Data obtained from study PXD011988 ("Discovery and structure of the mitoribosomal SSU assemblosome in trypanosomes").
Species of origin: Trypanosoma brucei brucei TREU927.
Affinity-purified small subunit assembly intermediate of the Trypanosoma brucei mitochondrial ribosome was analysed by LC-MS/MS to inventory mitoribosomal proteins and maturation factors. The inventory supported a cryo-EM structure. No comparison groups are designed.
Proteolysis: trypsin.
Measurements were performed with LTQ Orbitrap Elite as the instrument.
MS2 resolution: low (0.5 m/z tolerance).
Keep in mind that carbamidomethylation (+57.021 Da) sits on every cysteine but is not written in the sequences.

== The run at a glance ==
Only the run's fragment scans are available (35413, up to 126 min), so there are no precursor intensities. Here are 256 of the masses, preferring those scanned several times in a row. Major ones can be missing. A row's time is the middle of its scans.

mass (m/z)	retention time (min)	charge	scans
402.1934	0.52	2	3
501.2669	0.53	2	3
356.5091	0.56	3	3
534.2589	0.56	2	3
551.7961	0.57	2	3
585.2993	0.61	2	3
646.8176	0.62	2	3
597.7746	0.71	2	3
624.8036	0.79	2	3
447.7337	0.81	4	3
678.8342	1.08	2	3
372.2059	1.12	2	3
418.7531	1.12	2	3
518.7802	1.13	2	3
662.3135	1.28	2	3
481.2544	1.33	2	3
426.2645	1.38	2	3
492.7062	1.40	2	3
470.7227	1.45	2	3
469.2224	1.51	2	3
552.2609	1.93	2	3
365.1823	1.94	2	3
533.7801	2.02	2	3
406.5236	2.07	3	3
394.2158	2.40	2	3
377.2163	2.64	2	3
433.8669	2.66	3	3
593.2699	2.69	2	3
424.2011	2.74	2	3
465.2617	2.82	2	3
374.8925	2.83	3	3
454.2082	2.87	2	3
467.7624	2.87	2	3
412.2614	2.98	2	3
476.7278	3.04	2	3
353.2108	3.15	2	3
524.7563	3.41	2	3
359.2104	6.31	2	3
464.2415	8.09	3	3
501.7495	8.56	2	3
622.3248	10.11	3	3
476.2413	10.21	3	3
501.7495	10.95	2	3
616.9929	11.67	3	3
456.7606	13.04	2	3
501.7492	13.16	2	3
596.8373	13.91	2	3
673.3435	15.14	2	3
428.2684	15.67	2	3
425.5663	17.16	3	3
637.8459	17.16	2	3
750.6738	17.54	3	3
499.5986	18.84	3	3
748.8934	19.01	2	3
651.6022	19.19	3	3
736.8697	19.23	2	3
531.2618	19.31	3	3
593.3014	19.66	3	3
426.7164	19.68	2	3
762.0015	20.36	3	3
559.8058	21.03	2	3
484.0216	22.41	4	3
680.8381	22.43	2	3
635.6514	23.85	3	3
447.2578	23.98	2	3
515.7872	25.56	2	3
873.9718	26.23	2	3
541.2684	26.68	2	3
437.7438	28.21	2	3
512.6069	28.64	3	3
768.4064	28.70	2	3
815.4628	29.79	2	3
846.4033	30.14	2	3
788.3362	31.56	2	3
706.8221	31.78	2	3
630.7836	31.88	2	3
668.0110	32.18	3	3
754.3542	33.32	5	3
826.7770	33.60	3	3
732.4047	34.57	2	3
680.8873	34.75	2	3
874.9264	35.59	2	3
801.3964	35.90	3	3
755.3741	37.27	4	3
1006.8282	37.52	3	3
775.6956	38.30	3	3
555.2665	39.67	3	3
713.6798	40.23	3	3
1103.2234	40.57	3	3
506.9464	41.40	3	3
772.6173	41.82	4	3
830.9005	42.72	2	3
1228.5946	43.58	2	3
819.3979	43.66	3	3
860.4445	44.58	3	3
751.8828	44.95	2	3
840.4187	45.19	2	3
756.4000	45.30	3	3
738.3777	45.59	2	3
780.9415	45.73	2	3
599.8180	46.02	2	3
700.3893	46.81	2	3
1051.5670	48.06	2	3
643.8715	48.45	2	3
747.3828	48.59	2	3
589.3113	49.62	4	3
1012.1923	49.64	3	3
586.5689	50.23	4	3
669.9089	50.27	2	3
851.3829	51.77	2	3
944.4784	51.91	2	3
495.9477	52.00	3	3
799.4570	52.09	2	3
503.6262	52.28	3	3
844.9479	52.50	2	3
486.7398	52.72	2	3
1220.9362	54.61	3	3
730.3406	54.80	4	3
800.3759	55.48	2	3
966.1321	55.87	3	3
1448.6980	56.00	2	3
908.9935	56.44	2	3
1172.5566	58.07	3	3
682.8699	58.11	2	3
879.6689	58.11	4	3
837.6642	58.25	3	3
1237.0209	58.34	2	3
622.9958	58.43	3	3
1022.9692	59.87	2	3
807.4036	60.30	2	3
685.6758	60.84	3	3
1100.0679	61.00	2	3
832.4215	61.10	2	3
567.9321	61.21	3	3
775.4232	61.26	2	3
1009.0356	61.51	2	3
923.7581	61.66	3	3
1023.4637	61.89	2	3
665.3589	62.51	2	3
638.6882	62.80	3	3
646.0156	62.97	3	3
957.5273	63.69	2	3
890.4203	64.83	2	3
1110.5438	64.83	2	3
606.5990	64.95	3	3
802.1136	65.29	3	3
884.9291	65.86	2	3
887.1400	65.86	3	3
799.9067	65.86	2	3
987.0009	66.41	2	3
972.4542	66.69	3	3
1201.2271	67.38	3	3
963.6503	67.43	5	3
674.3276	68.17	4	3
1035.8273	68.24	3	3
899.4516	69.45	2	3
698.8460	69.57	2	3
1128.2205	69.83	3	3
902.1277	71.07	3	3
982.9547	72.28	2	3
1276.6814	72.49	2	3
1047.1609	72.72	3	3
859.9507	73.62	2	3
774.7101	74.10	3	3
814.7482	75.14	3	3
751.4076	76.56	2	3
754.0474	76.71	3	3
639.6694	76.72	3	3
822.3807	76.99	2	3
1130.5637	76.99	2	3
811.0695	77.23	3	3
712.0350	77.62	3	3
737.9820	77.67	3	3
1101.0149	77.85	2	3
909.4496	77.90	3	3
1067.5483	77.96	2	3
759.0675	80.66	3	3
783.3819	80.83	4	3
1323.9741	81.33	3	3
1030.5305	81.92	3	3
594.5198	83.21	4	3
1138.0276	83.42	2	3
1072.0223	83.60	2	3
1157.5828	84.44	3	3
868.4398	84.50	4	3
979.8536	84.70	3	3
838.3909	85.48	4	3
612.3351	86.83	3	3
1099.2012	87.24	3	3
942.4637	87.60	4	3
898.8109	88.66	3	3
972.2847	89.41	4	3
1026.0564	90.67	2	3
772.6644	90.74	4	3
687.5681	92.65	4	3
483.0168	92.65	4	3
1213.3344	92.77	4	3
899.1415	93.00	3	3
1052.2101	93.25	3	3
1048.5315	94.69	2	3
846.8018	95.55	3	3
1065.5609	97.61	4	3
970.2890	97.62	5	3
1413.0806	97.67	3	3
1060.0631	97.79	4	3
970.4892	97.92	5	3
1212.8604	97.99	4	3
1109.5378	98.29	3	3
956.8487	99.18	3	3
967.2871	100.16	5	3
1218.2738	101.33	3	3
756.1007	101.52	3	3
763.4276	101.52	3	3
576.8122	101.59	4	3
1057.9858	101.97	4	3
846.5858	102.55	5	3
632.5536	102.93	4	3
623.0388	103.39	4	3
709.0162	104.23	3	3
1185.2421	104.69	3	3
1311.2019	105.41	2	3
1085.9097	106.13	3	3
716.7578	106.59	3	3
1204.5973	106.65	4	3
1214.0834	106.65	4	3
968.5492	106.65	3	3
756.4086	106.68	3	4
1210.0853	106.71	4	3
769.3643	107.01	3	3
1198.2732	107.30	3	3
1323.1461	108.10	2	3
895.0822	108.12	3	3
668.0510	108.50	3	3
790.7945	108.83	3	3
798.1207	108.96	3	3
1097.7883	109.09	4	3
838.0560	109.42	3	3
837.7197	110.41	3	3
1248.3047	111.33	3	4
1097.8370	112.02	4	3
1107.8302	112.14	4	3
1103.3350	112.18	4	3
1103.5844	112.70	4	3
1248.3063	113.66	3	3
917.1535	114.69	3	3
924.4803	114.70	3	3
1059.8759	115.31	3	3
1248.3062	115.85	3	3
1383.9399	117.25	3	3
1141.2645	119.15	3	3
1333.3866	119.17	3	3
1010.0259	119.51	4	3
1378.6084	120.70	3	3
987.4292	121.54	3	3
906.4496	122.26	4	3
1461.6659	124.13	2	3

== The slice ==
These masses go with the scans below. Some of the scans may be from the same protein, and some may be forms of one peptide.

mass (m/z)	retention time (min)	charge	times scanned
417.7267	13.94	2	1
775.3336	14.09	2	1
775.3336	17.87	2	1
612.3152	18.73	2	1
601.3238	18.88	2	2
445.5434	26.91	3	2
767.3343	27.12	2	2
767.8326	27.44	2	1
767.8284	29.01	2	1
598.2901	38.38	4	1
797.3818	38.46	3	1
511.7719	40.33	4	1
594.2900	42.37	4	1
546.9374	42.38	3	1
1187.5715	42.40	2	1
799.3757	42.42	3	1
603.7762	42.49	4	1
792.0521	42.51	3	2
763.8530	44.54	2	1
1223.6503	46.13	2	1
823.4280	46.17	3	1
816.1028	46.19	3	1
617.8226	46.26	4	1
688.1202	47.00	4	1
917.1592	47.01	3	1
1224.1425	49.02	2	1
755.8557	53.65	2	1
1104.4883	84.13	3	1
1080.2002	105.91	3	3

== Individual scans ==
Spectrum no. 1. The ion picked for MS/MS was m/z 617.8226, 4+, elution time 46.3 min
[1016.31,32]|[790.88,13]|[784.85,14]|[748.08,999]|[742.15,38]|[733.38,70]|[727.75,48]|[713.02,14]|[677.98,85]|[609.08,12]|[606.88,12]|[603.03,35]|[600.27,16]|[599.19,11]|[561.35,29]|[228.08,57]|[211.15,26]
Top hit: VQPLPSLHANSLADDTPLVTTTR, carrying a sodium ion in place of a proton (+21.982 Da) at an undetermined site 0.40
From: Uncharacterized protein (Tb11.01.1840, Q383S1), if the peptide is right
Explained peaks: 1016.31 is y19++ | 677.98 is y19+++ | 748.08 is y21+++ +PL | 228.08 is b2 +VQ | 733.38 is b14++ | 211.15 is b2-NH3

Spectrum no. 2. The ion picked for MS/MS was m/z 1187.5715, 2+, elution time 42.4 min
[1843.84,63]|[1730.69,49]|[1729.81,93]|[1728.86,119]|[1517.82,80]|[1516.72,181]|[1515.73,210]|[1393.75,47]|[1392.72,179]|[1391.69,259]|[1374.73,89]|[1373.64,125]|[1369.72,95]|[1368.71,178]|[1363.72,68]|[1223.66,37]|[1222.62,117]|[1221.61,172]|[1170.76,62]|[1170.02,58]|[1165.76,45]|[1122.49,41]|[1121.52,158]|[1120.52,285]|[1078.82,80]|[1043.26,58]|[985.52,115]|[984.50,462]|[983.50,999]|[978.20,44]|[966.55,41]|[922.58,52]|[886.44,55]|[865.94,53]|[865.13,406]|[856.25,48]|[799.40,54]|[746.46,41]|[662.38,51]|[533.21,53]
Top hit: AFALQDGGVFFTHPSHEQVMR 0.99
From: Uncharacterized protein (Tb11.01.1840, Q383S1)
Explained peaks: 533.21 is y4 | 662.38 is y5 +E | 799.40 is y6 +H | 886.44 is y7 +S | 983.50 is y8 +P | 1120.52 is y9 +H | 1221.61 is y10 +T | 1368.71 is y11 +F | 1515.73 is y12 +F | 1728.86 is y15 +GGV | 865.13 is y15++ | 1843.84 is y16 +D | 922.58 is y16++ | 1043.26 is y18++ +LQ | 1078.82 is y19++ +A | 1391.69 is b13 | 966.55 is y8-NH3 | 1373.64 is b13-H2O | 1363.72 is a13 | 984.50 is y8 isotope | 1121.52 is y9 isotope | 1222.62 is y10 isotope | 1369.72 is y11 isotope | 1374.73 is b13-H2O isotope | 1392.72 is b13 isotope | 1516.72 is y12 isotope | 1729.81 is y15 isotope

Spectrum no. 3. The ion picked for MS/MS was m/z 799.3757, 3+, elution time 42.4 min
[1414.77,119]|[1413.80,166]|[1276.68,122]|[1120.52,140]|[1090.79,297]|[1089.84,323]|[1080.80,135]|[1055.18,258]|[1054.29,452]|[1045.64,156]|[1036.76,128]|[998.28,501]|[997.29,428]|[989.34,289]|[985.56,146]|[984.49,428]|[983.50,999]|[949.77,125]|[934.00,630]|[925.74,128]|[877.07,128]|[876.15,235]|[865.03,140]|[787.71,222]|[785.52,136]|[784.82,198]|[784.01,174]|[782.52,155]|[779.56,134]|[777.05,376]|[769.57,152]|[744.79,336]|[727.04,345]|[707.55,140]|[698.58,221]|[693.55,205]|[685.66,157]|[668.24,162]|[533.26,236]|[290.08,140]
Top hit: AFALQDGGVFFTHPSHEQVMR, carrying a sodium ion in place of a proton (+21.982 Da) at an undetermined site 0.40
From: Uncharacterized protein (Tb11.01.1840, Q383S1), if the peptide is right
Explained peaks: 533.26 is y4 | 983.50 is y8 | 1120.52 is y9 +H | 865.03 is y15++ | 997.29 is y17++ +QD[Cation:Na] | 1054.29 is y18++ +L | 1089.84 is y19++ +A | 727.04 is y19+++ | 290.08 is b3 +AFA | 668.24 is b6 +LQD[Cation:Na] | 782.52 is b8 +GG | 1276.68 is b12 | 1413.80 is b13 +H | 707.55 is b13++ | 698.58 is b13-H2O++ | 984.49 is y8 isotope | 1414.77 is b13 isotope

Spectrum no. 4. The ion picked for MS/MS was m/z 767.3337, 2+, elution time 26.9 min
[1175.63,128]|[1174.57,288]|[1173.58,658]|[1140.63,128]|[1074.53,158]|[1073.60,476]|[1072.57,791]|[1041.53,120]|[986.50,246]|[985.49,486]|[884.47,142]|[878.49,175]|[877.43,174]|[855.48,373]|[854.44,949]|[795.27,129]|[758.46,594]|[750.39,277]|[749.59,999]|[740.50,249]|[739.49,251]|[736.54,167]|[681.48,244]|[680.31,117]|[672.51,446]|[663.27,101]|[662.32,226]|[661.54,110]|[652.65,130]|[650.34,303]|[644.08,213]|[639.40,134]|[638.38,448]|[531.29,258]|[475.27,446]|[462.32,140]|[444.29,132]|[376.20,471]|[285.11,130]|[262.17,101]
Top hit: ATGMTSMDTYVNSR 0.99
From: Uncharacterized protein (Tb11.01.1840, Q383S1)
Explained peaks: 262.17 is y2 +SR | 376.20 is y3 +N | 475.27 is y4 +V | 638.38 is y5 +Y | 739.49 is y6 +T | 854.44 is y7 +D | 985.49 is y8 +M | 1072.57 is y9 +S | 1173.58 is y10 +T | 681.48 is y12++ +GM | 462.32 is b5 | 680.31 is b7 +SM | 795.27 is b8 +D | 444.29 is b5-H2O | 531.29 is b6-H2O | 662.32 is b7-H2O | 1041.53 is b10-H2O | 758.46 is prec-H2O++ | 639.40 is y5 isotope | 663.27 is b7-H2O isotope | 855.48 is y7 isotope | 986.50 is y8 isotope | 1073.60 is y9 isotope | 1174.57 is y10 isotope

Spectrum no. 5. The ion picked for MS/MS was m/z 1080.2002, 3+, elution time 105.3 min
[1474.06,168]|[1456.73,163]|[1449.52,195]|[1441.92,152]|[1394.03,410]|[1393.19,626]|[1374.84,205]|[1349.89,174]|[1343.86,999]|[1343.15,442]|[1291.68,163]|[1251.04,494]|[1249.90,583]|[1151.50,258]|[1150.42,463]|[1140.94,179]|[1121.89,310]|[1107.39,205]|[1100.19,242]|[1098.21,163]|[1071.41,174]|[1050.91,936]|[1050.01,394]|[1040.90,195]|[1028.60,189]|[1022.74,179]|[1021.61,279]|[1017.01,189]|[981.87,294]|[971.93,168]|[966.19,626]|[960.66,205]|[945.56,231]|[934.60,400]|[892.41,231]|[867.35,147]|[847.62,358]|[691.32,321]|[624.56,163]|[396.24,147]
Top hit: no reliable match

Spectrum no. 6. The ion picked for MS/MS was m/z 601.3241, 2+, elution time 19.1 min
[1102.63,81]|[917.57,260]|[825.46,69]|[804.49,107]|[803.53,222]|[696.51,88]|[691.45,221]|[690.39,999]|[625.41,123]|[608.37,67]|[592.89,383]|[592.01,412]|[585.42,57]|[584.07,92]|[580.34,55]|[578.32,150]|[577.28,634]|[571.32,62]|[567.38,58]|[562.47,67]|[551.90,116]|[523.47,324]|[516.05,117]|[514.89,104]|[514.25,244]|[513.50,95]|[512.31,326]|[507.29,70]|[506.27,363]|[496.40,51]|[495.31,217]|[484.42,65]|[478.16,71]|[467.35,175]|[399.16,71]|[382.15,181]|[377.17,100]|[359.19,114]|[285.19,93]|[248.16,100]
Top hit: VGQNILAEETK 0.99
From: Uncharacterized protein (Tb11.01.1840, Q383S1)
Explained peaks: 248.16 is y2 +TK | 377.17 is y3 +E | 506.27 is y4 +E | 577.28 is y5 +A | 690.39 is y6 +L | 803.53 is y7 +I | 917.57 is y8 +N | 523.47 is y9++ +Q | 1102.63 is y10 +G | 551.90 is y10++ | 285.19 is b3 +VGQ | 399.16 is b4 +N | 512.31 is b5 +I | 625.41 is b6 +L | 696.51 is b7 +A | 825.46 is b8 +E | 359.19 is y3-H2O | 514.25 is y9-H2O++ | 382.15 is b4-NH3 | 495.31 is b5-NH3 | 608.37 is b6-NH3 | 484.42 is a5 | 592.01 is prec-H2O++ | 496.40 is b5-NH3 isotope | 507.29 is y4 isotope | 513.50 is b5 isotope | 578.32 is y5 isotope | 691.45 is y6 isotope | 804.49 is y7 isotope

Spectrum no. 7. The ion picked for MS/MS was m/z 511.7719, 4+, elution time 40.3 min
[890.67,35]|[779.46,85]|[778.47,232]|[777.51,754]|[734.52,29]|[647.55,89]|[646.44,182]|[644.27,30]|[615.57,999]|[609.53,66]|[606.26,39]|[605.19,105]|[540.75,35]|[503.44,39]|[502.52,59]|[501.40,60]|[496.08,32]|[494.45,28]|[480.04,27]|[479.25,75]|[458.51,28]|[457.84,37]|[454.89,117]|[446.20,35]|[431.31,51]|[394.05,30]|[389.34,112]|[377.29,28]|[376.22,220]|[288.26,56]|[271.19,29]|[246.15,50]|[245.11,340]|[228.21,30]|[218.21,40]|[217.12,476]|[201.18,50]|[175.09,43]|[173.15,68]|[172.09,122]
Top hit: STGQLSALTFFLAMSGGISR 0.35
From: Mannose-P-dolichol utilization defect 1 protein homolog (Tb07.6C8.150, Q57UD3), if the peptide is right
Explained peaks: 175.09 is y1 +R | 217.12 is y4++ +GIS | 172.09 is b2-NH3 | 228.21 is b3-H2O | 245.11 is y5++ or y2-NH3

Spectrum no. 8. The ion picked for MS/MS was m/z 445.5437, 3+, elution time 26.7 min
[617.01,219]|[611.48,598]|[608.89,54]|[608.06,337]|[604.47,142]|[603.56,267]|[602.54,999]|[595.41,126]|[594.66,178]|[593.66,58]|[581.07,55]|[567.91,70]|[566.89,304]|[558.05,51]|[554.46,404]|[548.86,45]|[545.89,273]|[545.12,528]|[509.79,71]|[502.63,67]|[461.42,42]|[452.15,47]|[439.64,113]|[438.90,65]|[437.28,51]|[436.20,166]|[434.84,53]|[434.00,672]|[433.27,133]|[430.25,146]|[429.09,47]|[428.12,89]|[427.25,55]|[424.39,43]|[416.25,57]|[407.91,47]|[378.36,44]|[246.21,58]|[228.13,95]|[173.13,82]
Top hit: no peptide assigned

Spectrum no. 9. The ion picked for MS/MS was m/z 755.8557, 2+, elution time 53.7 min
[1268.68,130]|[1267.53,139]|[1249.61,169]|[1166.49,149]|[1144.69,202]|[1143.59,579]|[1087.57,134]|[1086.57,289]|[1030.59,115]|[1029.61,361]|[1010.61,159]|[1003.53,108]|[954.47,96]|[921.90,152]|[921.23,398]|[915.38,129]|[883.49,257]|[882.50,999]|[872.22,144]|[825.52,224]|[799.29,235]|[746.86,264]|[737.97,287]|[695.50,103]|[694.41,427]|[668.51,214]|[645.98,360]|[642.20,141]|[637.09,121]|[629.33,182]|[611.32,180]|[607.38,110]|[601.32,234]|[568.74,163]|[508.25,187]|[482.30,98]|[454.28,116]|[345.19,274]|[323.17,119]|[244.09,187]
Top hit: YGFGGFGMSVYTPK 0.99
From: Uncharacterized protein (Tb11.01.1840, Q383S1)
Explained peaks: 244.09 is y2 +PK | 345.19 is y3 +T | 508.25 is y4 +Y | 607.38 is y5 +V | 694.41 is y6 +S | 825.52 is y7 +M | 882.50 is y8 +G | 1029.61 is y9 +F | 1086.57 is y10 +G | 1143.59 is y11 +G | 645.98 is y12++ +F | 482.30 is b5 | 629.33 is b6 +F | 1003.53 is b10 | 1166.49 is b11 +Y | 1267.53 is b12 +T | 611.32 is b6-H2O | 799.29 is b8-H2O | 1249.61 is b12-H2O | 454.28 is a5 | 601.32 is a6 | 746.86 is prec-H2O++ | 695.50 is y6 isotope | 883.49 is y8 isotope | 1030.59 is y9 isotope | 1087.57 is y10 isotope | 1144.69 is y11 isotope | 1268.68 is b12 isotope

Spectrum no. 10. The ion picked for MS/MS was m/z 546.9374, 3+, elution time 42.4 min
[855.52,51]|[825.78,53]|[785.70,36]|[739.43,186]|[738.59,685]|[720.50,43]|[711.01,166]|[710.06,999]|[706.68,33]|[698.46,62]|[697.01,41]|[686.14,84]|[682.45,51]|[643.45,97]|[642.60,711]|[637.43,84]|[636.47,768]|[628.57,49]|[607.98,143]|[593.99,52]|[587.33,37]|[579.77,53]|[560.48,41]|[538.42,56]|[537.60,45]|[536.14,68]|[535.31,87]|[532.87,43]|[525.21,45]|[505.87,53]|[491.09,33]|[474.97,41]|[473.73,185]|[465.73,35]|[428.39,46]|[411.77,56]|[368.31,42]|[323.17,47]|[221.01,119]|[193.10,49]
Top hit: YGFGGFGMSVYTPKK 0.99
From: Uncharacterized protein (Tb11.01.1840, Q383S1)
Explained peaks: 411.77 is y7++ | 505.87 is y9++ +GM | 607.98 is y11++ +GF | 710.06 is y13++ +FG | 473.73 is y13+++ | 738.59 is y14++ +G | 221.01 is b2 +YG | 686.14 is b7 | 193.10 is a2 | 636.47 is y5 or y12++

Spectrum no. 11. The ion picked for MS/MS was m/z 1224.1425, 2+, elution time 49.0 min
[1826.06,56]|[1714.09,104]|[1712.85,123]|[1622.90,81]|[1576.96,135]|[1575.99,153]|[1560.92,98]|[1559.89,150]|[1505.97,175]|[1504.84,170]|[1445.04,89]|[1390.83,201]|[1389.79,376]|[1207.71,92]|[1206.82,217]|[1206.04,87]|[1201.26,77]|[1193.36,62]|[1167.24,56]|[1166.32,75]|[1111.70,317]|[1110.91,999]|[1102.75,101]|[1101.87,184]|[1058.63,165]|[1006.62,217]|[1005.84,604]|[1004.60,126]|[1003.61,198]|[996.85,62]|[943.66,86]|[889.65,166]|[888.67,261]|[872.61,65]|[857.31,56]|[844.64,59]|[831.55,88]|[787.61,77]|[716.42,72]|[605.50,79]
Top hit: VQPLPSLHAN[Deamidated]SLADDTPLVTTTR 0.90
From: Uncharacterized protein (Tb11.01.1840, Q383S1)
Explained peaks: 787.61 is y7 | 888.67 is y8 +T | 1003.61 is y9 +D | 1389.79 is y13 | 1504.84 is y14 +N[Deamidated] | 1575.99 is y15 +A | 1712.85 is y16 +H | 857.31 is y16++ | 1826.06 is y17 +L | 1005.84 is y19++ +PS | 1110.91 is y21++ +PL | 872.61 is b8 | 943.66 is b9 +A | 1058.63 is b10 +N[Deamidated] | 1559.89 is b15 | 1101.87 is y21-H2O++ | 605.50 is b6-NH3 | 844.64 is a8 | 889.65 is y8 isotope | 1004.60 is y9 isotope | 1390.83 is y13 isotope | 1505.97 is y14 isotope | 1560.92 is b15 isotope | 1576.96 is y15 isotope

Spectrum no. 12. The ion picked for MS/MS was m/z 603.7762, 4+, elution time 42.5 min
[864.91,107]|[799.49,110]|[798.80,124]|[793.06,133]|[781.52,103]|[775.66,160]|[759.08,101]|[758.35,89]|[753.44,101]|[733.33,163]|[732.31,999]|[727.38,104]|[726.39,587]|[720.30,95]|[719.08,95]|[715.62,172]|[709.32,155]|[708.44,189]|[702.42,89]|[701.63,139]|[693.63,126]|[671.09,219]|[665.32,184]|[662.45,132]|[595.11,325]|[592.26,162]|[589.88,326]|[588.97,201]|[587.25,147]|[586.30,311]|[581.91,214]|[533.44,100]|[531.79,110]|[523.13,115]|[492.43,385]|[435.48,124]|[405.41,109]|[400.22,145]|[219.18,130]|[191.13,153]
Against scan 2, the neutral mass is about 37.95 Da heavier. Recurring here: scan 2's y4, y5, y6 and y15++.
Top hit: AFALQDGGVFFTHPSHEQVMR, carrying a calcium ion in place of two protons (+37.947 Da) at an undetermined site 0.90
From: Uncharacterized protein (Tb11.01.1840, Q383S1)
Explained peaks: 405.41 is y3 +VMR | 533.44 is y4 +Q | 662.45 is y5 +E | 799.49 is y6 +H | 492.43 is y8++ +PS | 758.35 is y12++ | 864.91 is y15++ +GGV | 708.44 is y18+++ +LQD[Cation:Ca] | 732.31 is y19+++ +A | 219.18 is b2 +AF | 715.62 is b13++ | 191.13 is a2

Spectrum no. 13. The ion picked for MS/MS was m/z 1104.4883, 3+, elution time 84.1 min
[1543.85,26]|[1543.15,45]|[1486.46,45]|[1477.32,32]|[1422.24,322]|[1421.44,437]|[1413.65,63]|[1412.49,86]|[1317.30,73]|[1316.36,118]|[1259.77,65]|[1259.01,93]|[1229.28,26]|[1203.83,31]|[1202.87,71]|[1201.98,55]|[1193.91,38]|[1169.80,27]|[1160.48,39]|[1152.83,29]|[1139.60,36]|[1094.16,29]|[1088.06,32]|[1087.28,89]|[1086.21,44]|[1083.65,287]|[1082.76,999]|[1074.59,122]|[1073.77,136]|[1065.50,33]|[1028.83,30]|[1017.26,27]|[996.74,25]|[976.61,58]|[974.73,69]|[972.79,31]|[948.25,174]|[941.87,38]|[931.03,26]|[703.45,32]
Top hit: none found

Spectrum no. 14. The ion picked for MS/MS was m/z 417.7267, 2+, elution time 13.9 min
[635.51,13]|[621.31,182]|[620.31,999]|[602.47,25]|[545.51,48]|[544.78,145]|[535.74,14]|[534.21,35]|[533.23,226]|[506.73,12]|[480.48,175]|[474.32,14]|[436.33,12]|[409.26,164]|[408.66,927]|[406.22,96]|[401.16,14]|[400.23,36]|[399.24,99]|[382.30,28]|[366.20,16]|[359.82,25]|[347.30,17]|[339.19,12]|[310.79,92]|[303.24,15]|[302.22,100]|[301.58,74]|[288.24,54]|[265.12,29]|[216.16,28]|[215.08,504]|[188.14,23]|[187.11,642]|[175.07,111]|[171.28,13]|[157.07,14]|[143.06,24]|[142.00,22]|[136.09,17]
Top hit: TLSPNFR 0.90
From: Uncharacterized protein (Tb11.01.1840, Q383S1)
Explained peaks: 175.07 is y1 +R | 533.23 is y4 +PNF | 620.31 is y5 +S | 310.79 is y5++ | 215.08 is b2 +TL | 302.22 is b3 +S | 399.24 is b4 +P | 187.11 is a2 | 408.66 is prec-H2O++ | 400.23 is b4 isotope | 534.21 is y4 isotope | 621.31 is y5 isotope

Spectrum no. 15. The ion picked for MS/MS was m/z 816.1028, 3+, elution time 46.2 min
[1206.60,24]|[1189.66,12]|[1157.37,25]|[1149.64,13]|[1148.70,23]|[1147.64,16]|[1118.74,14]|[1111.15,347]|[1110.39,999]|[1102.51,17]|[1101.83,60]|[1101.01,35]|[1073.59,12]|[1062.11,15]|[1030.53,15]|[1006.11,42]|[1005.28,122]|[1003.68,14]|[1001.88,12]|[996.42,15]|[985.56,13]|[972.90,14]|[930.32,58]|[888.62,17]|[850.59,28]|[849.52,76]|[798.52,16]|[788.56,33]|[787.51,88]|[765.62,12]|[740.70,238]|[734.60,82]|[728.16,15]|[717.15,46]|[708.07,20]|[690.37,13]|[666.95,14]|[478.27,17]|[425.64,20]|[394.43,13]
Top hit: VQPLPSLHANSLADDTPLVTTTR 0.90
From: Uncharacterized protein (Tb11.01.1840, Q383S1)
Explained peaks: 787.51 is y7 | 1005.28 is y19++ | 1110.39 is y21++ +PL | 740.70 is y21+++ | 734.60 is y21-H2O+++ | 788.56 is y7 isotope

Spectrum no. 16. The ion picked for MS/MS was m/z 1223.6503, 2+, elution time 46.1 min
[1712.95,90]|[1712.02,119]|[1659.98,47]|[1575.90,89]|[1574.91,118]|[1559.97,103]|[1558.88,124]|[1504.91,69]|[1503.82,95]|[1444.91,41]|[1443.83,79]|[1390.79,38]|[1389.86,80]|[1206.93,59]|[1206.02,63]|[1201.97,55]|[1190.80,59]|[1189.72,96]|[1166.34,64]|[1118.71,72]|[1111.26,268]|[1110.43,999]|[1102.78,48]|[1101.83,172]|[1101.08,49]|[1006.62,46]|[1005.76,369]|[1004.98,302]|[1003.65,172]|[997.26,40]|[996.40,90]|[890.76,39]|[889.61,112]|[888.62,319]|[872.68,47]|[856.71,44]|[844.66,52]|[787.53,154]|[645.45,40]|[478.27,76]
Same neutral mass as scan 15, at another charge and at about the same time. Shared peaks include scan 15's y7, y19++ and y21++.
Top hit: VQPLPSLHANSLADDTPLVTTTR 0.99
From: Uncharacterized protein (Tb11.01.1840, Q383S1)
Explained peaks: 478.27 is y4 | 787.53 is y7 +PLV | 888.62 is y8 +T | 1003.65 is y9 +D | 1118.71 is y10 +D | 1189.72 is y11 +A | 1389.86 is y13 +SL | 1503.82 is y14 +N | 1574.91 is y15 +A | 1712.02 is y16 +H | 856.71 is y16++ | 1004.98 is y19++ +PSL | 1110.43 is y21++ +PL | 872.68 is b8 | 1443.83 is b14 | 1558.88 is b15 +D | 1659.98 is b16 +T | 996.40 is y19-H2O++ | 844.66 is a8 | 889.61 is y8 isotope | 1190.80 is y11 isotope | 1390.79 is y13 isotope | 1444.91 is b14 isotope | 1504.91 is y14 isotope | 1559.97 is b15 isotope | 1575.90 is y15 isotope | 1712.95 is y16 isotope

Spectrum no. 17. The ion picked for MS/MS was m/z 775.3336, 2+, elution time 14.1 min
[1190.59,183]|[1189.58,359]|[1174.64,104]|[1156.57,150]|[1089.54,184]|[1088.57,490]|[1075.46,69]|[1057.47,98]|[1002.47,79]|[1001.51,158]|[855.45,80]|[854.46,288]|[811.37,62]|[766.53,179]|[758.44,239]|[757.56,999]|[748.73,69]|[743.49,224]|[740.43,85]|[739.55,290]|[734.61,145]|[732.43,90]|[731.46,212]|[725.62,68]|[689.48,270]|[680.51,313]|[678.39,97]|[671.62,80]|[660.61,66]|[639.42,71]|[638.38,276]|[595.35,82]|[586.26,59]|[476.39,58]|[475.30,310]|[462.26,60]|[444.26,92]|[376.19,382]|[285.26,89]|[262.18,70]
Compared with scan 4, this peptide measures about 16.00 Da heavier. Recurring here: scan 4's b5, y2, y3, y4, y5, y6 and y7. Shifted by that mass, divided by the ion's charge: that scan's b8 to 811.37, y8 to 1001.51, y9 to 1088.57, y10 to 1189.58, y12++ to 689.48.
Top hit: ATGMTSM[Oxidation]DTYVNSR 0.99
From: Uncharacterized protein (Tb11.01.1840, Q383S1)
Explained peaks: 262.18 is y2 +SR | 376.19 is y3 +N | 475.30 is y4 +V | 638.38 is y5 +Y | 739.55 is y6 +T | 854.46 is y7 +D | 1001.51 is y8 +M[Oxidation] | 1088.57 is y9 +S | 1189.58 is y10 +T | 595.35 is y10++ | 689.48 is y12++ +GM | 462.26 is b5 | 811.37 is b8 +SM[Oxidation]D | 1075.46 is b10 +TY | 1174.64 is b11 +V | 586.26 is y10-H2O++ | 680.51 is y12-H2O++ | 444.26 is b5-H2O | 678.39 is b7-H2O | 1057.47 is b10-H2O | 1156.57 is b11-H2O | 766.53 is prec-H2O++ | 476.39 is y4 isotope | 639.42 is y5 isotope | 740.43 is y6 isotope | 855.45 is y7 isotope | 1002.47 is y8 isotope | 1089.54 is y9 isotope | 1190.59 is y10 isotope

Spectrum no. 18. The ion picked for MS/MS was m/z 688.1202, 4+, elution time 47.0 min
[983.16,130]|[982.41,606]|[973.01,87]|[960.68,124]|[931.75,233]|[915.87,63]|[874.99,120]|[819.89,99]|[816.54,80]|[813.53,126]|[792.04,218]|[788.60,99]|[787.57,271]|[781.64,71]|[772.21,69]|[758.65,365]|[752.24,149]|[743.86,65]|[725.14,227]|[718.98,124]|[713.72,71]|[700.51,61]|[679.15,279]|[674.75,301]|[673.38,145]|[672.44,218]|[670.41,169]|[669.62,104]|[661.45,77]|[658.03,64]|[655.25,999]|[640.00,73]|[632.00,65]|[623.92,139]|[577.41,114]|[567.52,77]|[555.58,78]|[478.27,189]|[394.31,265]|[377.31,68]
Top hit: FRVQPLPSLHANSLADDTPLVTTTR 0.90
From: Uncharacterized protein (Tb11.01.1840, Q383S1)
Explained peaks: 377.31 is y3 +TTR | 478.27 is y4 +T | 577.41 is y5 +V | 787.57 is y7 +PL | 394.31 is y7++ | 623.92 is b11++ | 931.75 is b17++ | 982.41 is b18++ +T | 655.25 is b18+++ | 792.04 is b22+++ | 772.21 is b14-H2O++ | 816.54 is b15++ or y23+++ | 788.60 is y7 isotope

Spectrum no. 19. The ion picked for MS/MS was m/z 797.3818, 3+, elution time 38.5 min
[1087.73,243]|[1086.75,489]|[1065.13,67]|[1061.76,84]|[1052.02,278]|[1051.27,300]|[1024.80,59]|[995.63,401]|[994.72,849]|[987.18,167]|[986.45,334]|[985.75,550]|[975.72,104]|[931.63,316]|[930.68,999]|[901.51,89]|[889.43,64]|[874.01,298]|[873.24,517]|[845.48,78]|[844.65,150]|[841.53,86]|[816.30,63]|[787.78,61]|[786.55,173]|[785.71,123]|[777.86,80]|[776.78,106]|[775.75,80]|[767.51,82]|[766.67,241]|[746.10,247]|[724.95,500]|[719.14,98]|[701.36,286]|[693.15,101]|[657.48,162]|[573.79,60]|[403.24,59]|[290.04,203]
Compared with scan 2, the neutral mass is about 16.00 Da heavier. Shifted by that mass, divided by the ion's charge: scan 2's y15++ to 873.24, y16++ to 930.68, y18++ to 1051.27, y19++ to 1086.75.
Top hit: AFALQDGGVFFTHPSHEQVM[Oxidation]R 0.99
From: Uncharacterized protein (Tb11.01.1840, Q383S1)
Explained peaks: 693.15 is y11++ | 766.67 is y12++ +F | 816.30 is y13++ +V | 844.65 is y14++ +G | 873.24 is y15++ +G | 930.68 is y16++ +D | 994.72 is y17++ +Q | 1051.27 is y18++ +L | 701.36 is y18+++ | 1086.75 is y19++ +A | 724.95 is y19+++ | 290.04 is b3 +AFA | 985.75 is b18++ | 841.53 is b9-H2O | 657.48 is b18+++ or y17-H2O+++

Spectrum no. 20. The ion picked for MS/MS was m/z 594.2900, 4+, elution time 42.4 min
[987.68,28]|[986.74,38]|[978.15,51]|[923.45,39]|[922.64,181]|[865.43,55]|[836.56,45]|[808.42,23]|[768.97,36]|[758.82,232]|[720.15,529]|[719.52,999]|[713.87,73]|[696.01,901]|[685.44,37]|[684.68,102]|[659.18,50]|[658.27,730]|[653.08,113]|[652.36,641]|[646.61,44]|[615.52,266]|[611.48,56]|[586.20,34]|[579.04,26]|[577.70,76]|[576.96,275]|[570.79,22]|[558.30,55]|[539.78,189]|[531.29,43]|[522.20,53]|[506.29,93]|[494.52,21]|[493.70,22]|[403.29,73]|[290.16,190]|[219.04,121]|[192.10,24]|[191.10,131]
Relative to scan 19, the neutral mass is about 15.99 Da lighter. Shared peaks include that scan's b3. Moved by the same mass, divided by the ion's charge: that scan's y12++ to 758.82, y14++ to 836.56, y16++ to 922.64, y17++ to 986.74, y18+++ to 696.01.
Top hit: AFALQDGGVFFTHPSHEQVMR 0.99
From: Uncharacterized protein (Tb11.01.1840, Q383S1)
Explained peaks: 611.48 is y10++ | 758.82 is y12++ +FF | 506.29 is y12+++ | 836.56 is y14++ +GV | 922.64 is y16++ +DG | 615.52 is y16+++ | 986.74 is y17++ +Q | 658.27 is y17+++ | 696.01 is y18+++ +L | 719.52 is y19+++ +A | 219.04 is b2 +AF | 290.16 is b3 +A | 403.29 is b4 +L | 531.29 is b5 +Q | 191.10 is a2 | 576.96 is y15+++ or b11++ | 684.68 is y11++ or b19-H2O+++

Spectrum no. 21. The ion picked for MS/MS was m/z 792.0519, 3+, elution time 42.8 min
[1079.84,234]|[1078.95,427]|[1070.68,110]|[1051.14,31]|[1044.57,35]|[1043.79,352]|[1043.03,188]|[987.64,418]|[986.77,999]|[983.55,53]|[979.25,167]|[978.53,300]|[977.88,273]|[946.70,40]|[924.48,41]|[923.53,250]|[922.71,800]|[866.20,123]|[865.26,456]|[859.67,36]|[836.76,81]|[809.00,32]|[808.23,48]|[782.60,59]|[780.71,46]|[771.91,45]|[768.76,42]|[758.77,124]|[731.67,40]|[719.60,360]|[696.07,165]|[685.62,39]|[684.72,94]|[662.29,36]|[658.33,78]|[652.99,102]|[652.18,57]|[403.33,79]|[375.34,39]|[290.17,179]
The same neutral mass as scan 20, at another charge and at about the same time. Shared peaks include that scan's b3, b4, y12++, y14++, y16++, y17++ and y19+++.
Top hit: AFALQDGGVFFTHPSHEQVMR 0.99
From: Uncharacterized protein (Tb11.01.1840, Q383S1)
Explained peaks: 662.29 is y5 | 983.55 is y8 +PSH | 758.77 is y12++ | 808.23 is y13++ +V | 836.76 is y14++ +G | 865.26 is y15++ +G | 922.71 is y16++ +D | 986.77 is y17++ +Q | 1043.03 is y18++ +L | 1078.95 is y19++ +A | 719.60 is y19+++ | 290.17 is b3 +AFA | 403.33 is b4 +L | 859.67 is b9 | 696.07 is y18+++ or b13++ | 977.88 is y17-H2O++ or y17-NH3++

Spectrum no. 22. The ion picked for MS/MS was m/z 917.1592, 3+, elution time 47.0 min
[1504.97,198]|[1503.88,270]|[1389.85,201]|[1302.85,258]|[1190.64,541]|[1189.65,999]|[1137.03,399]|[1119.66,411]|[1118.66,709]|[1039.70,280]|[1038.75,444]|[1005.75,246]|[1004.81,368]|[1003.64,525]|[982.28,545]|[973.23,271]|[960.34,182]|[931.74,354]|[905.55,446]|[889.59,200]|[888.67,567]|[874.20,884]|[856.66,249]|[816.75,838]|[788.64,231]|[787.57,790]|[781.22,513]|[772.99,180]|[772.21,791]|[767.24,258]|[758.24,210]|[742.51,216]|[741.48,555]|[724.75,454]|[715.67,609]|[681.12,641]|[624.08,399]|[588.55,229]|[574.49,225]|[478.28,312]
Same neutral mass as scan 18, at another charge and at about the same time. Shared peaks include scan 18's b11++, b17++, b18++, y4 and y7.
Top hit: FRVQPLPSLHANSLADDTPLVTTTR 0.99
From: Uncharacterized protein (Tb11.01.1840, Q383S1)
Explained peaks: 478.28 is y4 | 787.57 is y7 +PLV | 888.67 is y8 +T | 1003.64 is y9 +D | 1118.66 is y10 +D | 1189.65 is y11 +A | 1302.85 is y12 +L | 1389.85 is y13 +S | 1503.88 is y14 +N | 856.66 is y16++ +HA | 741.48 is b6 | 1038.75 is b9 +PSL | 588.55 is b10++ +H | 624.08 is b11++ +A | 681.12 is b12++ +N | 724.75 is b13++ +S | 781.22 is b14++ +L | 816.75 is b15++ +A | 874.20 is b16++ +D | 931.74 is b17++ +D | 982.28 is b18++ +T | 1137.03 is b21++ +PLV | 758.24 is b21+++ | 715.67 is b13-H2O++ | 772.21 is b14-H2O++ | 973.23 is b18-H2O++ | 742.51 is b6 isotope | 788.64 is y7 isotope | 889.59 is y8 isotope | 1004.81 is y9 isotope | 1039.70 is b9 isotope | 1119.66 is y10 isotope | 1190.64 is y11 isotope | 1504.97 is y14 isotope

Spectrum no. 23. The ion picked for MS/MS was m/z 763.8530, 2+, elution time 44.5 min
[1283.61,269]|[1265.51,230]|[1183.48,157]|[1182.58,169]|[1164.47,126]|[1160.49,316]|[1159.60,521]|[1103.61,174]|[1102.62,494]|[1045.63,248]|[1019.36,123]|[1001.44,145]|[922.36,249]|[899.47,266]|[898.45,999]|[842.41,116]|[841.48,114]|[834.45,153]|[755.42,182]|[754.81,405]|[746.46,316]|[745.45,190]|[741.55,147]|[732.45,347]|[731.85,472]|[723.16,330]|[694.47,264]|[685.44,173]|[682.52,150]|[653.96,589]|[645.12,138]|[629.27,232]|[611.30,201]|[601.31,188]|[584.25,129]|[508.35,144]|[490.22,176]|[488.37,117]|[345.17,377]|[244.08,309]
Compared with scan 9, the neutral mass is about 15.99 Da heavier. Shared peaks include scan 9's b6, y2, y3, y4 and y6. Shifted by that mass: that scan's b10 to 1019.36, b11 to 1182.58, b12 to 1283.61, y7 to 841.48, y8 to 898.45.
Top hit: YGFGGFGM[Oxidation]SVYTPK 0.99
From: Uncharacterized protein (Tb11.01.1840, Q383S1)
Explained peaks: 244.08 is y2 +PK | 345.17 is y3 +T | 508.35 is y4 +Y | 694.47 is y6 +SV | 841.48 is y7 +M[Oxidation] | 898.45 is y8 +G | 1045.63 is y9 +F | 1102.62 is y10 +G | 1159.60 is y11 +G | 653.96 is y12++ +F | 682.52 is y13++ +G | 629.27 is b6 | 1019.36 is b10 | 1182.58 is b11 +Y | 1283.61 is b12 +T | 490.22 is y4-H2O | 611.30 is b6-H2O | 1001.44 is b10-H2O | 1164.47 is b11-H2O | 1265.51 is b12-H2O | 601.31 is a6 | 754.81 is prec-H2O++ | 899.47 is y8 isotope | 1103.61 is y10 isotope | 1160.49 is y11 isotope | 1183.48 is b11 isotope

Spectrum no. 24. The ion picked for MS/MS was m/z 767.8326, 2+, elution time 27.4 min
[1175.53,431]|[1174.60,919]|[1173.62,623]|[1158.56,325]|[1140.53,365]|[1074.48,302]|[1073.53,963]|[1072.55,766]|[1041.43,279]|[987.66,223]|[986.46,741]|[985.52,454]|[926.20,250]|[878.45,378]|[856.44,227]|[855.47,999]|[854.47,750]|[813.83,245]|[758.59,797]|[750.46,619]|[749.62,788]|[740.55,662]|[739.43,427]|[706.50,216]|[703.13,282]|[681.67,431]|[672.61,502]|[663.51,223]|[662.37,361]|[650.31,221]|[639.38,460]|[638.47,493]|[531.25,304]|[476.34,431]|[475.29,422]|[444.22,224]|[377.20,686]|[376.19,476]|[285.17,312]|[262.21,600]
Compared with scan 17, this peptide measures about 15.00 Da lighter. The peaks in common include that scan's y2. Shifted by that mass: that scan's y8 to 986.46, y9 to 1073.53, y10 to 1174.60.
Top hit: ATGMTSMDTYVN[Deamidated]SR 0.80; ATGMTSMDTYVNSR selected as M+1 0.20
A deamidated peptide is hard to tell from a heavier isotope of the unmodified one.
From: Uncharacterized protein (Tb11.01.1840, Q383S1)
Explained peaks for the first candidate: 262.21 is y2 +SR | 377.20 is y3 +N[Deamidated] | 476.34 is y4 +V | 639.38 is y5 +Y | 740.55 is y6 +T | 855.47 is y7 +D | 986.46 is y8 +M | 1073.53 is y9 +S | 1174.60 is y10 +T | 1158.56 is b11 | 444.22 is b5-H2O | 531.25 is b6-H2O | 662.37 is b7-H2O | 878.45 is b9-H2O | 1041.43 is b10-H2O | 1140.53 is b11-H2O | 758.59 is prec-H2O++ | 856.44 is y7 isotope | 987.66 is y8 isotope | 1074.48 is y9 isotope | 1175.53 is y10 isotope

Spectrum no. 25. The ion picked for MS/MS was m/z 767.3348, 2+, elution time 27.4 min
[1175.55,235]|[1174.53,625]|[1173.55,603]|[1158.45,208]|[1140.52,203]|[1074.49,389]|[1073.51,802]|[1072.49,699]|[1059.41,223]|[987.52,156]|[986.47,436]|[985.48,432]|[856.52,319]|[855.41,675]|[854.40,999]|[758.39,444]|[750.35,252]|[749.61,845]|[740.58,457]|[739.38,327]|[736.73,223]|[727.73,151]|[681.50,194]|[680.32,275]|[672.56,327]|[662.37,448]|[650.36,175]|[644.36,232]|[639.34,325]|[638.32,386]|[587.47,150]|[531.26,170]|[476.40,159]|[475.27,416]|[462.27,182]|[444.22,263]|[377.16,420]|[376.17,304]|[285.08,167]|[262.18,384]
Same precursor as scan 4. Shared peaks include scan 4's y3, y4, y5, y6, y7, y8, y9 and y10.
Top hit: ATGMTSMDTYVNSR 0.99
From: Uncharacterized protein (Tb11.01.1840, Q383S1)
Explained peaks: 262.18 is y2 +SR | 376.17 is y3 +N | 475.27 is y4 +V | 638.32 is y5 +Y | 739.38 is y6 +T | 854.40 is y7 +D | 985.48 is y8 +M | 1072.49 is y9 +S | 1173.55 is y10 +T | 587.47 is y10++ | 462.27 is b5 | 680.32 is b7 +SM | 1059.41 is b10 +DTY | 1158.45 is b11 +V | 444.22 is b5-H2O | 531.26 is b6-H2O | 1140.52 is b11-H2O | 758.39 is prec-H2O++ | 476.40 is y4 isotope | 855.41 is y7 isotope

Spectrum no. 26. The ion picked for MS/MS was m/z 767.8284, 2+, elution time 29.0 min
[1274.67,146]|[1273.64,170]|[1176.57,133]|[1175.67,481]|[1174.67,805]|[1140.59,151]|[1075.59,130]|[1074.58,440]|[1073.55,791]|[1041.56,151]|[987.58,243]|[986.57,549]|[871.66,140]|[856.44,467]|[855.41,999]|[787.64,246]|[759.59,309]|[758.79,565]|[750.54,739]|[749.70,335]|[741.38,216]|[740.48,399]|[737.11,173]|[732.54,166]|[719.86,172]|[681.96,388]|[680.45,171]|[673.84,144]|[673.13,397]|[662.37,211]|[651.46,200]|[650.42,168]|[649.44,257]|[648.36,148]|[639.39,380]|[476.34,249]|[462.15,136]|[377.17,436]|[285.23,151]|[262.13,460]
Relative to scan 25, this peptide measures about 0.99 Da heavier. The peaks in common include scan 25's b5, b7 and y2.
Top hit: ATGMTSMDTYVN[Deamidated]SR 0.99
From: Uncharacterized protein (Tb11.01.1840, Q383S1)
Explained peaks: 262.13 is y2 +SR | 377.17 is y3 +N[Deamidated] | 476.34 is y4 +V | 639.39 is y5 +Y | 740.48 is y6 +T | 855.41 is y7 +D | 986.57 is y8 +M | 1073.55 is y9 +S | 1174.67 is y10 +T | 681.96 is y12++ +GM | 732.54 is y13++ +T | 462.15 is b5 | 680.45 is b7 +SM | 1273.64 is b12 | 662.37 is b7-H2O | 1041.56 is b10-H2O | 1140.59 is b11-H2O | 758.79 is prec-H2O++ | 741.38 is y6 isotope | 856.44 is y7 isotope | 987.58 is y8 isotope | 1074.58 is y9 isotope | 1175.67 is y10 isotope | 1274.67 is b12 isotope

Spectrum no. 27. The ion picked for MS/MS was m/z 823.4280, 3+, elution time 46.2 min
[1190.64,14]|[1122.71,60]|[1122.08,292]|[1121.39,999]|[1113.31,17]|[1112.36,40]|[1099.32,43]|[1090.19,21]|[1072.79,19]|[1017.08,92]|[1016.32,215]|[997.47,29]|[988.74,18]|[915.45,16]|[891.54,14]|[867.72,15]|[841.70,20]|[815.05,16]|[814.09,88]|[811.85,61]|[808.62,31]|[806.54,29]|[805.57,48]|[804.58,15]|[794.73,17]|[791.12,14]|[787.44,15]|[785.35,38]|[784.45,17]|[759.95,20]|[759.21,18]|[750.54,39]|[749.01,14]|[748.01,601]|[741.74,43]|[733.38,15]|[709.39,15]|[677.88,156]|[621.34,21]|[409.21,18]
Top hit: VQPLPSLHANSLADDTPLVTTTR with a sodium ion in place of a proton (+21.982 Da); the site is not settled 0.40
From: Uncharacterized protein (Tb11.01.1840, Q383S1), if the peptide is right
Explained peaks: 1016.32 is y19++ | 677.88 is y19+++ | 1121.39 is y21++ +PL | 748.01 is y21+++ | 1122.71 is y10-H2O

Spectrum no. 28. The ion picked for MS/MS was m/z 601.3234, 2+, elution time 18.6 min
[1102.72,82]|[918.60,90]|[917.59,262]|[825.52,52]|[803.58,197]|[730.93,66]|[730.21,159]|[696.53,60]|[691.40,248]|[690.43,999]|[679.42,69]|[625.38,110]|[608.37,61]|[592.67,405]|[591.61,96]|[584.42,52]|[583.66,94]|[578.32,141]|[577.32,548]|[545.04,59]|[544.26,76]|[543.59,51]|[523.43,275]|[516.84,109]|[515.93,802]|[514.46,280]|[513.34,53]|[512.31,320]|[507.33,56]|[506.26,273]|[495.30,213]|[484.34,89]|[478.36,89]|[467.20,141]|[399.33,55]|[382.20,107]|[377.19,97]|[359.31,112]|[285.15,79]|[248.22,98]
Same precursor as scan 6. Shared peaks include that scan's y3, y4, y5, y6, y7, y8, y9++ and y10.
Top hit: VGQNILAEETK 0.99
From: Uncharacterized protein (Tb11.01.1840, Q383S1)
Explained peaks: 248.22 is y2 +TK | 377.19 is y3 +E | 506.26 is y4 +E | 577.32 is y5 +A | 690.43 is y6 +L | 803.58 is y7 +I | 917.59 is y8 +N | 523.43 is y9++ +Q | 1102.72 is y10 +G | 285.15 is b3 +VGQ | 399.33 is b4 +N | 512.31 is b5 +I | 625.38 is b6 +L | 696.53 is b7 +A | 825.52 is b8 +E | 359.31 is y3-H2O | 514.46 is y9-H2O++ | 382.20 is b4-NH3 | 495.30 is b5-NH3 | 608.37 is b6-NH3 | 679.42 is b7-NH3 | 484.34 is a5 | 592.67 is prec-H2O++ | 507.33 is y4 isotope | 513.34 is b5 isotope | 578.32 is y5 isotope | 691.40 is y6 isotope | 918.60 is y8 isotope

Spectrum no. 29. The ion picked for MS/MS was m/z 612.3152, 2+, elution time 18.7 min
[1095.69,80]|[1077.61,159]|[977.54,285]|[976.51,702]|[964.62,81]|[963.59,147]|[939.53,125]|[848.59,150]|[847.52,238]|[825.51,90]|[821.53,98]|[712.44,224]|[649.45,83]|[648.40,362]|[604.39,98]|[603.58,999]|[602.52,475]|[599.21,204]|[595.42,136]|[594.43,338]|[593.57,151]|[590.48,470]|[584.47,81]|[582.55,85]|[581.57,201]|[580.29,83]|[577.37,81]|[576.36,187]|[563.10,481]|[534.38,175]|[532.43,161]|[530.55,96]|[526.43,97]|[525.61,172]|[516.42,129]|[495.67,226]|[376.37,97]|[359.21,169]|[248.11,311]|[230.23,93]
Relative to scan 6, this peptide measures about 21.98 Da heavier. Recurring here: that scan's y2. Shifted by that mass: that scan's b8 to 847.52, y5 to 599.21, y6 to 712.44, y7 to 825.51, y8 to 939.53.
Top hit: VGQNILAEETK + a sodium ion in place of a proton (+21.982 Da) (site open) 0.90
From: Uncharacterized protein (Tb11.01.1840, Q383S1)
Explained peaks: 248.11 is y2 +TK | 599.21 is y5 +AE[Cation:Na]E | 712.44 is y6 +L | 825.51 is y7 +I | 939.53 is y8 +N | 534.38 is y9++ +Q | 563.10 is y10++ +G | 847.52 is b8 | 976.51 is b9 +E | 1077.61 is b10 +T | 230.23 is y2-H2O | 359.21 is y3-H2O | 603.58 is prec-H2O++ | 848.59 is b8 isotope | 977.54 is b9 isotope

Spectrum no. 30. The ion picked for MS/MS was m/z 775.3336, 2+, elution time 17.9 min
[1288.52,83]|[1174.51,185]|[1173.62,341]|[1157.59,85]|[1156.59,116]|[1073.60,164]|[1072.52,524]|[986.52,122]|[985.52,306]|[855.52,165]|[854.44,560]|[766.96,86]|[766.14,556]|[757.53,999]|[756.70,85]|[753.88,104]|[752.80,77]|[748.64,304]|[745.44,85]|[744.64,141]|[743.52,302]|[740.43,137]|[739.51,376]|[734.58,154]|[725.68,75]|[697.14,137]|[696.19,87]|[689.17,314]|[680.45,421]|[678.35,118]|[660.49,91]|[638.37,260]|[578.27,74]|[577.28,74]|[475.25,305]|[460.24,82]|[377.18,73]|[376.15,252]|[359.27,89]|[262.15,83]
Same precursor as scan 17, but 4 min later. A modification may sit on another residue here, which would move the fragments between the two sites. Recurring here: that scan's y2, y3, y4, y5, y6, y7 and y12++.
Top hit: ATGM[Oxidation]TSMDTYVNSR 0.99
From: Uncharacterized protein (Tb11.01.1840, Q383S1)
Explained peaks: 262.15 is y2 +SR | 376.15 is y3 +N | 475.25 is y4 +V | 638.37 is y5 +Y | 739.51 is y6 +T | 854.44 is y7 +D | 985.52 is y8 +M | 1072.52 is y9 +S | 1173.62 is y10 +T | 689.17 is y12++ +GM[Oxidation] | 377.18 is b4 | 696.19 is b7 +TSM | 1288.52 is b12 | 578.27 is y10-H2O++ | 680.45 is y12-H2O++ | 460.24 is b5-H2O | 678.35 is b7-H2O | 359.27 is b4-H2O or y3-NH3 | 1156.59 is b11-H2O or y10-NH3 | 766.14 is prec-H2O++ | 740.43 is y6 isotope | 855.52 is y7 isotope | 986.52 is y8 isotope | 1073.60 is y9 isotope

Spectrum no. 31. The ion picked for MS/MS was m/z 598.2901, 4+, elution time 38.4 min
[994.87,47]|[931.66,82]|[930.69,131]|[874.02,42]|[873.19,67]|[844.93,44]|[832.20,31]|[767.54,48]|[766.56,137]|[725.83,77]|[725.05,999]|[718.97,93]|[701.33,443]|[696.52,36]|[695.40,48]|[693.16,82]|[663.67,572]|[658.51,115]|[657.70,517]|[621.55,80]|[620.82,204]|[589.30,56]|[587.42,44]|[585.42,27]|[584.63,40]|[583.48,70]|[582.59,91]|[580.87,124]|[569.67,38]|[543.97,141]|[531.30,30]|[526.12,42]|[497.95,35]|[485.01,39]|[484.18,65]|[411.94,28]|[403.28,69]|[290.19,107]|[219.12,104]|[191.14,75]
The same neutral mass as scan 19, at another charge and at about the same time. Shared peaks include that scan's b3, y11++, y12++, y15++, y16++, y18+++ and y19+++.
Top hit: AFALQDGGVFFTHPSHEQVM[Oxidation]R 0.98
From: Uncharacterized protein (Tb11.01.1840, Q383S1)
Explained peaks: 693.16 is y11++ | 766.56 is y12++ +F | 873.19 is y15++ +GGV | 582.59 is y15+++ | 930.69 is y16++ +D | 620.82 is y16+++ | 663.67 is y17+++ +Q | 701.33 is y18+++ +L | 725.05 is y19+++ +A | 219.12 is b2 +AF | 290.19 is b3 +A | 657.70 is b18+++ | 718.97 is y19-H2O+++ | 191.14 is a2

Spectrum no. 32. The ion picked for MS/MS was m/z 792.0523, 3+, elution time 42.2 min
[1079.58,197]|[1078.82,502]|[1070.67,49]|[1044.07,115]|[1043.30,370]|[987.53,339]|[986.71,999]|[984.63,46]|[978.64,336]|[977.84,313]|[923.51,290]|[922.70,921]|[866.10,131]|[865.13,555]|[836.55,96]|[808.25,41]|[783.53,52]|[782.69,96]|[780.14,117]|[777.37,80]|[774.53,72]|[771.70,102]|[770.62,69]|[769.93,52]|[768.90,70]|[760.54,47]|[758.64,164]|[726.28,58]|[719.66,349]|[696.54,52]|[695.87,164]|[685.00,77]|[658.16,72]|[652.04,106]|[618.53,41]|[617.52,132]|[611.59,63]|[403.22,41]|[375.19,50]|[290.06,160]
Same precursor as scan 21. Recurring here: scan 21's y13++, y14++, y15++, y16++, y17++, y18++, y19++ and y19+++.
Top hit: AFALQDGGVFFTHPSHEQVMR 0.99
From: Uncharacterized protein (Tb11.01.1840, Q383S1)
Explained peaks: 611.59 is y10++ | 685.00 is y11++ +F | 758.64 is y12++ +F | 808.25 is y13++ +V | 836.55 is y14++ +G | 865.13 is y15++ +G | 922.70 is y16++ +D | 986.71 is y17++ +Q | 658.16 is y17+++ | 1043.30 is y18++ +L | 695.87 is y18+++ | 1078.82 is y19++ +A | 719.66 is y19+++ | 290.06 is b3 +AFA | 403.22 is b4 +L | 760.54 is b8 | 696.54 is b13++ | 375.19 is a4

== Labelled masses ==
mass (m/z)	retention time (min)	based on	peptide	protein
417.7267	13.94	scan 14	TLSPNFR	Uncharacterized protein (Q383S1)
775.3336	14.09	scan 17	ATGMTSM[Oxidation]DTYVNSR	Uncharacterized protein (Q383S1)
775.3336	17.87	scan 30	ATGM[Oxidation]TSMDTYVNSR	Uncharacterized protein (Q383S1)
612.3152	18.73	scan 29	VGQNILAEETK + a sodium ion in place of a proton (+21.982 Da) (site open)	Uncharacterized protein (Q383S1)
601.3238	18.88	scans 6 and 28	VGQNILAEETK	Uncharacterized protein (Q383S1)
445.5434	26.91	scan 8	unknown	-
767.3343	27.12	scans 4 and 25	ATGMTSMDTYVNSR	Uncharacterized protein (Q383S1)
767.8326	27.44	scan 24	ATGMTSMDTYVN[Deamidated]SR (uncertain)	Uncharacterized protein (Q383S1)
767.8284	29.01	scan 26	ATGMTSMDTYVN[Deamidated]SR	Uncharacterized protein (Q383S1)
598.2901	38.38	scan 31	AFALQDGGVFFTHPSHEQVM[Oxidation]R	Uncharacterized protein (Q383S1)
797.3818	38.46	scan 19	AFALQDGGVFFTHPSHEQVM[Oxidation]R	Uncharacterized protein (Q383S1)
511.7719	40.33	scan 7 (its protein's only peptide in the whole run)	STGQLSALTFFLAMSGGISR (only a guess)	Tb07.6C8.150, if the peptide is right (rests on one peptide)
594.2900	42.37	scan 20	AFALQDGGVFFTHPSHEQVMR	Uncharacterized protein (Q383S1)
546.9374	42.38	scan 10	YGFGGFGMSVYTPKK	Uncharacterized protein (Q383S1)
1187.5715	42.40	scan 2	AFALQDGGVFFTHPSHEQVMR	Uncharacterized protein (Q383S1)
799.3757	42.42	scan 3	AFALQDGGVFFTHPSHEQVMR + a sodium ion in place of a proton (+21.982 Da) (site open) (only a guess)	Uncharacterized protein (Q383S1), if the peptide is right
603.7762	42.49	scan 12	AFALQDGGVFFTHPSHEQVMR and a calcium ion in place of two protons (+37.947 Da), position not fixed by the fragments	Uncharacterized protein (Q383S1)
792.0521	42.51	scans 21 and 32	AFALQDGGVFFTHPSHEQVMR	Uncharacterized protein (Q383S1)
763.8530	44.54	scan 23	YGFGGFGM[Oxidation]SVYTPK	Uncharacterized protein (Q383S1)
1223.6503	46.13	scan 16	VQPLPSLHANSLADDTPLVTTTR	Uncharacterized protein (Q383S1)
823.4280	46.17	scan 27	VQPLPSLHANSLADDTPLVTTTR and a sodium ion in place of a proton (+21.982 Da), position not fixed by the fragments (only a guess)	Uncharacterized protein (Q383S1), if the peptide is right
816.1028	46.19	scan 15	VQPLPSLHANSLADDTPLVTTTR	Uncharacterized protein (Q383S1)
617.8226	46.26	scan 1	VQPLPSLHANSLADDTPLVTTTR + a sodium ion in place of a proton (+21.982 Da) (site open) (only a guess)	Uncharacterized protein (Q383S1), if the peptide is right
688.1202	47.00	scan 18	FRVQPLPSLHANSLADDTPLVTTTR	Uncharacterized protein (Q383S1)
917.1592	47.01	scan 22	FRVQPLPSLHANSLADDTPLVTTTR	Uncharacterized protein (Q383S1)
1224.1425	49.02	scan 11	VQPLPSLHAN[Deamidated]SLADDTPLVTTTR	Uncharacterized protein (Q383S1)
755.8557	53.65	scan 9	YGFGGFGMSVYTPK	Uncharacterized protein (Q383S1)
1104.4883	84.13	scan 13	unknown	-
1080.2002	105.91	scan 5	unknown	-

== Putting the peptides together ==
- Scans 2, 4, 6, 9, 10, 11, 12, 14, 15, 16, 17, 18, 19, 20, 21, 22, 23, 24, 25, 26, 28, 29, 30, 31 and 32: 8 peptides of Uncharacterized protein (Tb11.01.1840, Q383S1). These scans cover residues 39-53 and 57-134 of its 189 residues. Scans 1, 3 and 27 may belong here too.